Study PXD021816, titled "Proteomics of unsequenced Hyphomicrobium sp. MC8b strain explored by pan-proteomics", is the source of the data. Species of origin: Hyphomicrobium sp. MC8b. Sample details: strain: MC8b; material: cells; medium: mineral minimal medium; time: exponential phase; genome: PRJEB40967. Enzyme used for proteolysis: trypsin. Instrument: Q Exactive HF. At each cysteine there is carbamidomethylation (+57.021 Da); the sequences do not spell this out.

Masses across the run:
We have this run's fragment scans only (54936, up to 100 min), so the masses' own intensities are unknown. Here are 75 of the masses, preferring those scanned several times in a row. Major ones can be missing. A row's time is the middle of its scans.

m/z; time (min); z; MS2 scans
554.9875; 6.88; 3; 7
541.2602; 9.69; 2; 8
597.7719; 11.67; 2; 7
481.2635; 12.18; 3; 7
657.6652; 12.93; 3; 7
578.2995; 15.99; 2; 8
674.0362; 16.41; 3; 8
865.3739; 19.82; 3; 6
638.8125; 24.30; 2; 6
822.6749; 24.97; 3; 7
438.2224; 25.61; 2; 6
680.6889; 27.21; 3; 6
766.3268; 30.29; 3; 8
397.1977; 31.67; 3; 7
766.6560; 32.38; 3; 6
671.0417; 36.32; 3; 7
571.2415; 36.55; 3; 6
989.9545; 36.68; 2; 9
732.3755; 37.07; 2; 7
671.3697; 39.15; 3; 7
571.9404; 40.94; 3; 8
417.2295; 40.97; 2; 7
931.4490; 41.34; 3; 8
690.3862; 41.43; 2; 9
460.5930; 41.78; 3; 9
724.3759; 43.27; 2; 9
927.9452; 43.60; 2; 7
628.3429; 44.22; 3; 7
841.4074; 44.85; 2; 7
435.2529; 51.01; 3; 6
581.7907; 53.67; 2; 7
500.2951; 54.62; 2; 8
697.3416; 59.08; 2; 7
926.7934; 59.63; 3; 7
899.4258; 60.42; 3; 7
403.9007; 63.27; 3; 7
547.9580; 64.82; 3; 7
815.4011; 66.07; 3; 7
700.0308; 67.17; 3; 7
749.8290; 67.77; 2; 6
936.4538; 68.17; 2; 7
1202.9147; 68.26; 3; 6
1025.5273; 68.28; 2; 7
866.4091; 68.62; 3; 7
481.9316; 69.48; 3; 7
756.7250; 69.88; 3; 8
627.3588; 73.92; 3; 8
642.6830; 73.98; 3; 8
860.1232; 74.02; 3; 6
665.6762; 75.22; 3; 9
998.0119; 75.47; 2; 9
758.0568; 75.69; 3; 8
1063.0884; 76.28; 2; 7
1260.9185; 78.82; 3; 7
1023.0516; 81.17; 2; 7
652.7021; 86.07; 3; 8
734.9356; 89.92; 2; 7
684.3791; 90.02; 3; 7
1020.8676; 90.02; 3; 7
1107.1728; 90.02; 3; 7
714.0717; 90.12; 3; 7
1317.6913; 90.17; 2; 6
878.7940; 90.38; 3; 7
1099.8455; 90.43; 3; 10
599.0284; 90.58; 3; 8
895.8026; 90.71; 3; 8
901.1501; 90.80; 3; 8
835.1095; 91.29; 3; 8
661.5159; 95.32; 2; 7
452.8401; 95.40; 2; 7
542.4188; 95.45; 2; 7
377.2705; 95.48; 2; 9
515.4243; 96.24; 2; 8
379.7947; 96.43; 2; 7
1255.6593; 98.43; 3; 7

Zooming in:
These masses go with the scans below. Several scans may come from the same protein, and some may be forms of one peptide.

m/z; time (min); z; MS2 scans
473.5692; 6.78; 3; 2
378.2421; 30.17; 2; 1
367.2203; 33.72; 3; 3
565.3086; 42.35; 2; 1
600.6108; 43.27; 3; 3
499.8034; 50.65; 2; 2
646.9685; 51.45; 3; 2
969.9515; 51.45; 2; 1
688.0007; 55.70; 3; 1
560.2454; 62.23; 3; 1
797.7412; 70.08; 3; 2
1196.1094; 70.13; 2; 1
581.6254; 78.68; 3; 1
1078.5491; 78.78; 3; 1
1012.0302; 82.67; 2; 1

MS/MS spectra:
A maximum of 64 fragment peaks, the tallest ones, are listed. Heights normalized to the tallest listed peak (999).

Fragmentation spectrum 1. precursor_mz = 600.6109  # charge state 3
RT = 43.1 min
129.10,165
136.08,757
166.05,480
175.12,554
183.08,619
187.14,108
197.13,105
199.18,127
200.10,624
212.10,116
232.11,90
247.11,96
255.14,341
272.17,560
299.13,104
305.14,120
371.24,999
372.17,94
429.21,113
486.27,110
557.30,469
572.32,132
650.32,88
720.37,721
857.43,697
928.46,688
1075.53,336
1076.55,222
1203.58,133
Proposed peptide: none found

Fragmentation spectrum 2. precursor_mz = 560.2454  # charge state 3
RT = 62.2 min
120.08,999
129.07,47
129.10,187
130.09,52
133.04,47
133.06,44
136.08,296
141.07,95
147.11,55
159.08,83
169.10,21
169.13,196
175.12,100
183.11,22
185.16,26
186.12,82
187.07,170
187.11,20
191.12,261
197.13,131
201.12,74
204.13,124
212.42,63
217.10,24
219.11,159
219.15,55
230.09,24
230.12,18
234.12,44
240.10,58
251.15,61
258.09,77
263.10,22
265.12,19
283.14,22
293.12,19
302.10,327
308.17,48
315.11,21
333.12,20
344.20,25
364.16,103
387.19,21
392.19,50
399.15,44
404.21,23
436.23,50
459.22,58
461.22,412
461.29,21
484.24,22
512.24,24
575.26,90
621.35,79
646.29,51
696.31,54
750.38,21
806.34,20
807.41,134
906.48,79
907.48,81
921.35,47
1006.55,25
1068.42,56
Proposed peptide: unidentified

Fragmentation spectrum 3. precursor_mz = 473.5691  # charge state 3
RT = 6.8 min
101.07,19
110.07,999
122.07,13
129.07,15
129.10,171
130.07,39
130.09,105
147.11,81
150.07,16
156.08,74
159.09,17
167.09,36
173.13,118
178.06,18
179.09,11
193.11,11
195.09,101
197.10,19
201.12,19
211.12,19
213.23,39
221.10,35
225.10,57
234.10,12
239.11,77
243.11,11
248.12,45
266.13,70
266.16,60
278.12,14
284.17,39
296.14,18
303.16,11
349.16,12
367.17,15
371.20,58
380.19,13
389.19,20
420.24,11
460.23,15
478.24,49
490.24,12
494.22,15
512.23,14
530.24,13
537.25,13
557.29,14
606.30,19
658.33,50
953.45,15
Proposed peptide: AGHTVGTHTWSHK [0.99]
From: Chitooligosaccharide deacetylase (HYPDE_35518, N0BF76, Hyphomicrobium denitrificans)
Fragment annotation: immonium H (110.07); y1-H2O (129.10); int. TV-CO (173.13); y1-NH3 (130.09); int. GH (195.09); y1 (147.11); int. HT (239.11); b3 (266.13); y2-H2O (266.16); y3 (371.20); int. SH (225.10); y5 (658.33); b3-H2O (248.12); y2 (284.17); int. GH-CO (167.09); int. HT-H2O (221.10); y6-H2O^2 (389.19); b7-H2O (606.30); int. TV (201.12); int. SH-CO (197.10); a2 (101.07); int. HT-CO (211.12); int. GHT (296.14); immonium W (159.09); b4 (367.17); b2 (129.07); int. GHT-H2O (278.12); y4 (557.29); int. HTWS (512.23); b4-H2O (349.16)

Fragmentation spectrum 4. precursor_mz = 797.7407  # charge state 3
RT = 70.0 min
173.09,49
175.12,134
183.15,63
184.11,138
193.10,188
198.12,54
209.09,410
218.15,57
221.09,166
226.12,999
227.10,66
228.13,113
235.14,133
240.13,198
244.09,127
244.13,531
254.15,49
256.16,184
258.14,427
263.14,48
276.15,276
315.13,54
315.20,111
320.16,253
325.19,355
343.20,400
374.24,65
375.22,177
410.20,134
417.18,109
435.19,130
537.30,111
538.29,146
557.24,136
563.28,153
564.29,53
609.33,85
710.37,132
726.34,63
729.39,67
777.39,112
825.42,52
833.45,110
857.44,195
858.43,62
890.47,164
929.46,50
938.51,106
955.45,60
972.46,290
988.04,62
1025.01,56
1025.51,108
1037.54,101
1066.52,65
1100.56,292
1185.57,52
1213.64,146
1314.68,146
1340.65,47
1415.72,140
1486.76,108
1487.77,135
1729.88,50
Proposed peptide: DKVGYVDQATTLKDFTAYVEK [0.99]
Fragment annotation: b2-H2O (226.12); b2 (244.13); y2-H2O (258.14); b3 (343.20); b3-H2O (325.19); y9 (1100.56); y8 (972.46); y2 (276.15); int. VGY (320.16); y7 (857.44); int. GY-CO (193.10); y3 (375.22); int. GY (221.09); b5 (563.28); y10 (1213.64); y4 (538.29); y11 (1314.68); y12 (1415.72); y13 M+1 (1487.77); int. YV-CO (235.14); y6 (710.37); int. GYVD (435.19); int. DQ (244.09); a3 (315.20); y18^2 M+1 (1025.51); y13 (1486.76); y5 (609.33); b2-NH3 (227.10); y8-NH3 (955.45); y18^2 (1025.01); int. DQA (315.13); y15 (1729.88); int. AT (173.09); int. YV (263.14)

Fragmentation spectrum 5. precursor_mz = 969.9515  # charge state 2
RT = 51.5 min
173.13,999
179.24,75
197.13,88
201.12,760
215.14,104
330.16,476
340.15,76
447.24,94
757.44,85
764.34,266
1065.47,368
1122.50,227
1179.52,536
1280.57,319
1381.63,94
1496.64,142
Proposed peptide: TVEIDTTGGPGFGMEHYK [0.99]
From: Chitooligosaccharide deacetylase (HYPDE_35518, N0BF76, Hyphomicrobium denitrificans)
Fragment annotation: a2 (173.13); b2 (201.12); y11 (1179.52); b3 (330.16); y9 (1065.47); y12 (1280.57); y6 (764.34); y10 (1122.50); y14 (1496.64); y3 (447.24)

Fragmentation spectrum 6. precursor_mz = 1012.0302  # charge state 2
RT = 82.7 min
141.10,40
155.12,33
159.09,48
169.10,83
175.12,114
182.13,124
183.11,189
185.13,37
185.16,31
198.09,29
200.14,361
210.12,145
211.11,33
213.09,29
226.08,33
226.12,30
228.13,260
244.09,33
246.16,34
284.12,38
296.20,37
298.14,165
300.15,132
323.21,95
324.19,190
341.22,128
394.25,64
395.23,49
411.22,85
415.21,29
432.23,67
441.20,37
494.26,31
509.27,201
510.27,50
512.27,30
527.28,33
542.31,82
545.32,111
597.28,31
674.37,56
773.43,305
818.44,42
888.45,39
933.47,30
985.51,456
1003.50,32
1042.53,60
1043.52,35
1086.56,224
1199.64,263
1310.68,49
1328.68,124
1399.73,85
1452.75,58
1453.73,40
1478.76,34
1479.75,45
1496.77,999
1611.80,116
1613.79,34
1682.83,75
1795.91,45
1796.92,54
Proposed peptide: QVLADPAELTPDVEIWAR [0.99]
From: N-terminal double-transmembrane domain-containing protein (SAMN04488557_0912, A0A1I7N0B6, Hyphomicrobium facile)
Fragment annotation: y13 (1496.77); y8 (985.51); a2 (200.14); y6 (773.43); y10 (1199.64); b2 (228.13); y9 (1086.56); b5-H2O (509.27); b3-NH3 (324.19); int. PAE (298.14); b2-H2O (210.12); int. LAD (300.15); b3 (341.22); y11 (1328.68); y14 (1611.80); y1 (175.12); y4 (545.32); b3-H2O (323.21); y12 (1399.73); int. PAEL (411.22); int. PA (169.10); y15 (1682.83); y3 (432.23); b4-H2O (394.25); y16 M+1 (1796.92); y11-H2O (1310.68); b4-NH3 (395.23); immonium W (159.09); y13-NH3 (1479.75); y16 (1795.91); int. PA-CO (141.10); y7 (888.45); int. ADP (284.12); int. LA (185.13); int. PDVE (441.20); y2 (246.16); b5 (527.28); b2-NH3 (211.11); int. PAELT (512.27); int. DP (213.09); y3-NH3 (415.21)

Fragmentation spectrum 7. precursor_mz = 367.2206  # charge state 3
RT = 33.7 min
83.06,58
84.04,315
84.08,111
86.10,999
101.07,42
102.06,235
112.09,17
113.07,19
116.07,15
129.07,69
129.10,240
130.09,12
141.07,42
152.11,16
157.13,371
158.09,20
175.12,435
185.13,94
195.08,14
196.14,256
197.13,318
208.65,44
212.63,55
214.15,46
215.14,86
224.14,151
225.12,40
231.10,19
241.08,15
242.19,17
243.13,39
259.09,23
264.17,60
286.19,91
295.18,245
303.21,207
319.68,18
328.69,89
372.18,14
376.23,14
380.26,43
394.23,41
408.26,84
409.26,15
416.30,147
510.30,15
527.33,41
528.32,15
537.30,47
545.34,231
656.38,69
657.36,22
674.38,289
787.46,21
Proposed peptide: IQAELELKR [0.60]; or QIAELELKR [0.25]; or IQALEELKR [0.10]
From: Pyridine nucleotide-disulfide oxidoreductase domain-containing protein 2 (SAMN04488557_1737, A0A1I7NDT7, Hyphomicrobium facile), if the peptide is right
Fragment annotation, assuming the first: immonium L/I (86.10); y1 (175.12); immonium E-H2O (84.04); b3-H2O (295.18); immonium E (102.06); y4 (545.34); y2 (303.21); b2-H2O (224.14); y3 (416.30); immonium K-NH3 (84.08); y2-NH3 (286.19); int. EL-CO (215.14); y4-H2O^2 (264.17); b5-H2O (537.30); a2 (214.15); y3^2 (208.65); immonium Q (101.07); y6^2 (394.23); y4-H2O (527.33); b2-NH3 (225.12); int. EL (243.13); y6 (787.46); y1-NH3 (158.09); immonium R-NH3 (112.09); int. LK (242.19); y4-NH3 (528.32); int. ELE (372.18)

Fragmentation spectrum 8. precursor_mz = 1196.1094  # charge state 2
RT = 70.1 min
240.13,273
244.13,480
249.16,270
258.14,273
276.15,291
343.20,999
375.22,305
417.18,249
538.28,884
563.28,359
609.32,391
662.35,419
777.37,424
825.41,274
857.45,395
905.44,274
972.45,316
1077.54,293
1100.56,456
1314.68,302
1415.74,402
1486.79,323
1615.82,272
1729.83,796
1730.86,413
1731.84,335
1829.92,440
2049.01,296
The same neutral mass as scan 4, in a different charge state and at about the same time. The peaks in common include that scan's y4, y5, y7, y8, y9, y11, y12 and y13.
Proposed peptide: DKVGYVDQATTLKDFTAYVEK [0.99]
Fragment annotation: b3 (343.20); y4 (538.28); b2 (244.13); y9 (1100.56); b7 (777.37); b6 (662.35); y12 (1415.74); y7 (857.45); y5 (609.32); b5 (563.28); y13 (1486.79); y8 (972.45); y3 (375.22); y11 (1314.68); y18 (2049.01); y2 (276.15); b8 (905.44); y2-H2O (258.14)

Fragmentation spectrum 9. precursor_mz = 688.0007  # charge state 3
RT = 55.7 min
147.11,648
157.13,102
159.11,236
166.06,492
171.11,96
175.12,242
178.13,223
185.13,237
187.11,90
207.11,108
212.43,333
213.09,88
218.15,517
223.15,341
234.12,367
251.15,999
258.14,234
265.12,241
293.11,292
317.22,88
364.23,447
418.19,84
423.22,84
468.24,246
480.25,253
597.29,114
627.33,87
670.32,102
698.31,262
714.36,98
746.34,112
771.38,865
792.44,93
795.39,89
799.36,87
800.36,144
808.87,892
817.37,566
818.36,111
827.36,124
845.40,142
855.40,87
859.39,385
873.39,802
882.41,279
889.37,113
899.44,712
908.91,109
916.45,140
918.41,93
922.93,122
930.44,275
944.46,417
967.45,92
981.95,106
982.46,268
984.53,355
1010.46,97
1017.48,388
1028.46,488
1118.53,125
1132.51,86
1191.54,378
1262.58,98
Proposed peptide: no reliable match

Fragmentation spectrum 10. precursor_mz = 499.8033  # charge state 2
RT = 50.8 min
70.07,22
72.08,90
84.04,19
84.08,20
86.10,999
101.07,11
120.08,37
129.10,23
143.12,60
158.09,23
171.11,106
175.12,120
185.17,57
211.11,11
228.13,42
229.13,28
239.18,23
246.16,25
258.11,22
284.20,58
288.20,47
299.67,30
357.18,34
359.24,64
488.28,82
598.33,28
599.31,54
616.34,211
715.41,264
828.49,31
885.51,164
Proposed peptide: LGLDAIGIAR [0.99]
Fragment annotation: immonium L/I (86.10); y7 (715.41); y9 (885.51); y1 (175.12); b2 (171.11); y3 (359.24); a2 (143.12); b3 (284.20); int. GLDA (357.18); y8 (828.49); y2-NH3 (229.13); y2 (246.16); y1-NH3 (158.09)

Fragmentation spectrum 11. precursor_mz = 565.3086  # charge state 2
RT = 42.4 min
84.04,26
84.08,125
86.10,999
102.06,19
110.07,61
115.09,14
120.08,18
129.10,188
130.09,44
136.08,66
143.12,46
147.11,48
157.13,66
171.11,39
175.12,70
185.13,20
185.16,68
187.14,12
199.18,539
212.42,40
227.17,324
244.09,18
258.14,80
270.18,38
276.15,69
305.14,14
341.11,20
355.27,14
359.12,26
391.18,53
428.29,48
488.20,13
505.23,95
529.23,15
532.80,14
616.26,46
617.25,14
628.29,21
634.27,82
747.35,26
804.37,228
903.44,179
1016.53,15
Proposed peptide: ILVGLENDEK [0.99]
From: N-terminal double-transmembrane domain-containing protein (SAMN04488557_0912, A0A1I7N0B6, Hyphomicrobium facile)
Fragment annotation: immonium L/I (86.10); a2 (199.18); b2 (227.17); y7 (804.37); y1-H2O (129.10); y8 (903.44); immonium K-NH3 (84.08); y4 (505.23); y5 (634.27); y2-H2O (258.14); y2 (276.15); y3 (391.18); y1 (147.11); int. GL-CO (143.12); y5-H2O (616.26); y1-NH3 (130.09); int. GL (171.11); int. LVG (270.18); int. END (359.12); y6 (747.35); immonium E-H2O (84.04); int. END-H2O (341.11); immonium E (102.06); int. EN (244.09); y9 (1016.53); y5-NH3 (617.25); y4-NH3 (488.20)

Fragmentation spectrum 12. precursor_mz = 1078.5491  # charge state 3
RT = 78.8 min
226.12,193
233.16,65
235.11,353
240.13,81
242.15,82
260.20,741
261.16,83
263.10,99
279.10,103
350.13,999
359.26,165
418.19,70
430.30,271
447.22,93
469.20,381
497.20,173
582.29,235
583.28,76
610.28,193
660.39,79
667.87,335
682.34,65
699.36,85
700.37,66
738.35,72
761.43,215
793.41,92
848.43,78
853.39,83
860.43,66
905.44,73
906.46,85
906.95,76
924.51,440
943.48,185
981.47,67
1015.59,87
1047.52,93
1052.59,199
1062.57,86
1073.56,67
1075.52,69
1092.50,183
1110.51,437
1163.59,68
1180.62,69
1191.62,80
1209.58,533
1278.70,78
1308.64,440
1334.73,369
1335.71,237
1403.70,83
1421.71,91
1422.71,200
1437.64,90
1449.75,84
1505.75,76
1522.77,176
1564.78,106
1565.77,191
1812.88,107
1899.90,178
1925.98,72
Proposed peptide: AYDFLQDKEVVLTFDDGPQKYSTE(me)AVLK [0.70]; or none of these [0.30]
From: Chitooligosaccharide deacetylase (HYPDE_35518, N0BF76, Hyphomicrobium denitrificans), if the peptide is right
Fragment annotation: b3 (350.13); y2 (260.20); b10 (1209.58); y8 (924.51); b11 (1308.64); b9 (1110.51); a4 (469.20); y12 (1334.73); b2 (235.11); y12^2 (667.87); y4 (430.30); a5 (582.29); y7 (761.43); y9 (1052.59); b5 (610.28); int. PQ (226.12); y14 M+1 (1565.77); b9-H2O (1092.50); b16 (1899.90); b13 (1522.77); b4 (497.20); y3 (359.26); y16 (1812.88); y14 (1564.78); int. YD (279.10); int. DF (263.10); b12 (1421.71); y19^2 (1062.57); y13 (1449.75); int. FL (261.16); b7 (853.39); b12-H2O (1403.70); int. LQ (242.15); b13-NH3 (1505.75); y16^2 (906.95); y17 (1925.98); b6 (738.35); b8 (981.47); int. FL-CO (233.16)

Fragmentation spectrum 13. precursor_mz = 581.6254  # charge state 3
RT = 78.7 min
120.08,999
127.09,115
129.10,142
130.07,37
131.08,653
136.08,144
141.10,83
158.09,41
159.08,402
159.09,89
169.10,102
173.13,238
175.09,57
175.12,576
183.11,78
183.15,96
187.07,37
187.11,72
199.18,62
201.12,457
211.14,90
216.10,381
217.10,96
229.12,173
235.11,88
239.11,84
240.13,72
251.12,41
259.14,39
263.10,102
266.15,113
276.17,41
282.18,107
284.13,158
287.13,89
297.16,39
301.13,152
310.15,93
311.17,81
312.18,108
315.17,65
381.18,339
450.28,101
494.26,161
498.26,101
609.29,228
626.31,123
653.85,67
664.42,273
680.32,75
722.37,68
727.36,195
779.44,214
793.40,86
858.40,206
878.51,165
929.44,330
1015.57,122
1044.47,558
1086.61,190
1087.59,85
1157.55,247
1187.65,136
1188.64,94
Proposed peptide: SAGAVSLIDAMTQWHR [0.99]
From: N-terminal double-transmembrane domain-containing protein (SAMN04488557_0912, A0A1I7N0B6, Hyphomicrobium facile)
Fragment annotation: a2 (131.08); y1 (175.12); y8 (1044.47); b2 (159.08); b3 (216.10); y7 (929.44); y9 (1157.55); y4-NH3 (609.29); y6 (858.40); y5 (727.36); y4 (626.31); y2 (312.18); y3 (498.26); b4 (287.13); immonium W (159.09); int. GAVS (315.17); y1-NH3 (158.09); a4 (259.14)

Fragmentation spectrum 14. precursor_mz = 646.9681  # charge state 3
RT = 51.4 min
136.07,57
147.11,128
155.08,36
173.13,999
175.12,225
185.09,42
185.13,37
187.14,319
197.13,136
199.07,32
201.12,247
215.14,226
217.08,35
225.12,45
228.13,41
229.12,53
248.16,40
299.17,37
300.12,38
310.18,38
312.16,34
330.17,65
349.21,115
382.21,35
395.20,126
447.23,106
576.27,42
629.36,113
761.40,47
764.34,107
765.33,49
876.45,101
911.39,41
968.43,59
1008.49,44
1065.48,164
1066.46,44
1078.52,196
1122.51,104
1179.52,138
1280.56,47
Same neutral mass as scan 5, in a different charge state and at about the same time. Recurring here: that scan's b2, b3, y3, y6, y9, y10, y11 and y12.
Proposed peptide: TVEIDTTGGPGFGMEHYK [0.99]
From: Chitooligosaccharide deacetylase (HYPDE_35518, N0BF76, Hyphomicrobium denitrificans)
Fragment annotation: a2 (173.13); b2 (201.12); y9 (1065.48); y11 (1179.52); y1 (147.11); y6 (764.34); y3 (447.23); y10 (1122.51); b3 (330.17); y8 (968.43); immonium Y (136.07); int. VE (229.12); y12 (1280.56); y4 (576.27); y2 (310.18); int. GP (155.08); int. DT (217.08); b3-H2O (312.16); int. DT-H2O (199.07)

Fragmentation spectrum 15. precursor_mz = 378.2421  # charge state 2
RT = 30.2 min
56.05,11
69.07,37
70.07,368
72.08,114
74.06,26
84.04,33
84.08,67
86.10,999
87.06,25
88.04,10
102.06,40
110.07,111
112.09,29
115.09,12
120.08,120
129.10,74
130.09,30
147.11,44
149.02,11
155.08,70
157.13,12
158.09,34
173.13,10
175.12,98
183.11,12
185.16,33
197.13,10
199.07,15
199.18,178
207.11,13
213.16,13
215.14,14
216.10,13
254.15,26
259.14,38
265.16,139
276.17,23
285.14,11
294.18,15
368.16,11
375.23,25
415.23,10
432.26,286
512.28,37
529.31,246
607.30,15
Proposed peptide: ILPGVTR [0.99]
From: Probable branched-chain-amino-acid aminotransferase (SAMN04488557_4014, A0A1I7NWG9, Hyphomicrobium facile)
Fragment annotation: immonium L/I (86.10); immonium P (70.07); y4 (432.26); y5 (529.31); a2 (199.18); y5^2 (265.16); immonium V (72.08); y1 (175.12); int. PG (155.08); y2-NH3 (259.14); y5-NH3 (512.28); y1-NH3 (158.09); immonium R-NH3 (112.09); int. PGV (254.15); immonium T (74.06); y3 (375.23); y2 (276.17); y4-NH3 (415.23)

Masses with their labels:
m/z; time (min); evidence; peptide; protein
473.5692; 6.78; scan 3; AGHTVGTHTWSHK; Chitooligosaccharide deacetylase (N0BF76)
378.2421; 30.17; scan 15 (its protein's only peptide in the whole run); ILPGVTR; Probable branched-chain-amino-acid aminotransferase (A0A1I7NWG9) (rests on one peptide)
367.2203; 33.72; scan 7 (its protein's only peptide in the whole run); IQAELELKR (uncertain); Pyridine nucleotide-disulfide oxidoreductase domain-containing protein 2 (A0A1I7NDT7), if the peptide is right (rests on one peptide)
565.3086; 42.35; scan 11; ILVGLENDEK; N-terminal double-transmembrane domain-containing protein (A0A1I7N0B6)
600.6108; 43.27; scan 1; no label; -
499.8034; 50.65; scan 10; LGLDAIGIAR; -
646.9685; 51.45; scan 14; TVEIDTTGGPGFGMEHYK; Chitooligosaccharide deacetylase (N0BF76)
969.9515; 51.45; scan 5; TVEIDTTGGPGFGMEHYK; Chitooligosaccharide deacetylase (N0BF76)
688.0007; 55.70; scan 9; no label; -
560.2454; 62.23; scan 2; no label; -
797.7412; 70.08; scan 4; DKVGYVDQATTLKDFTAYVEK; -
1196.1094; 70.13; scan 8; DKVGYVDQATTLKDFTAYVEK; -
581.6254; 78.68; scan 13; SAGAVSLIDAMTQWHR; N-terminal double-transmembrane domain-containing protein (A0A1I7N0B6)
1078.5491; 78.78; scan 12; AYDFLQDKEVVLTFDDGPQKYSTE(me)AVLK (uncertain); Chitooligosaccharide deacetylase (N0BF76), if the peptide is right
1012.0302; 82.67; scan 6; QVLADPAELTPDVEIWAR; N-terminal double-transmembrane domain-containing protein (A0A1I7N0B6)

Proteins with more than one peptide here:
- Scans 3, 5 and 14: 2 peptides of Chitooligosaccharide deacetylase (HYPDE_35518, N0BF76, Hyphomicrobium denitrificans). These scans cover residues 39-56 and 115-127 of its 446 residues. Scan 12 may belong here too.
- Scans 6, 11 and 13: 3 peptides of N-terminal double-transmembrane domain-containing protein (SAMN04488557_0912, A0A1I7N0B6, Hyphomicrobium facile). These scans cover residues 44-53, 307-322 and 465-482 of its 990 residues.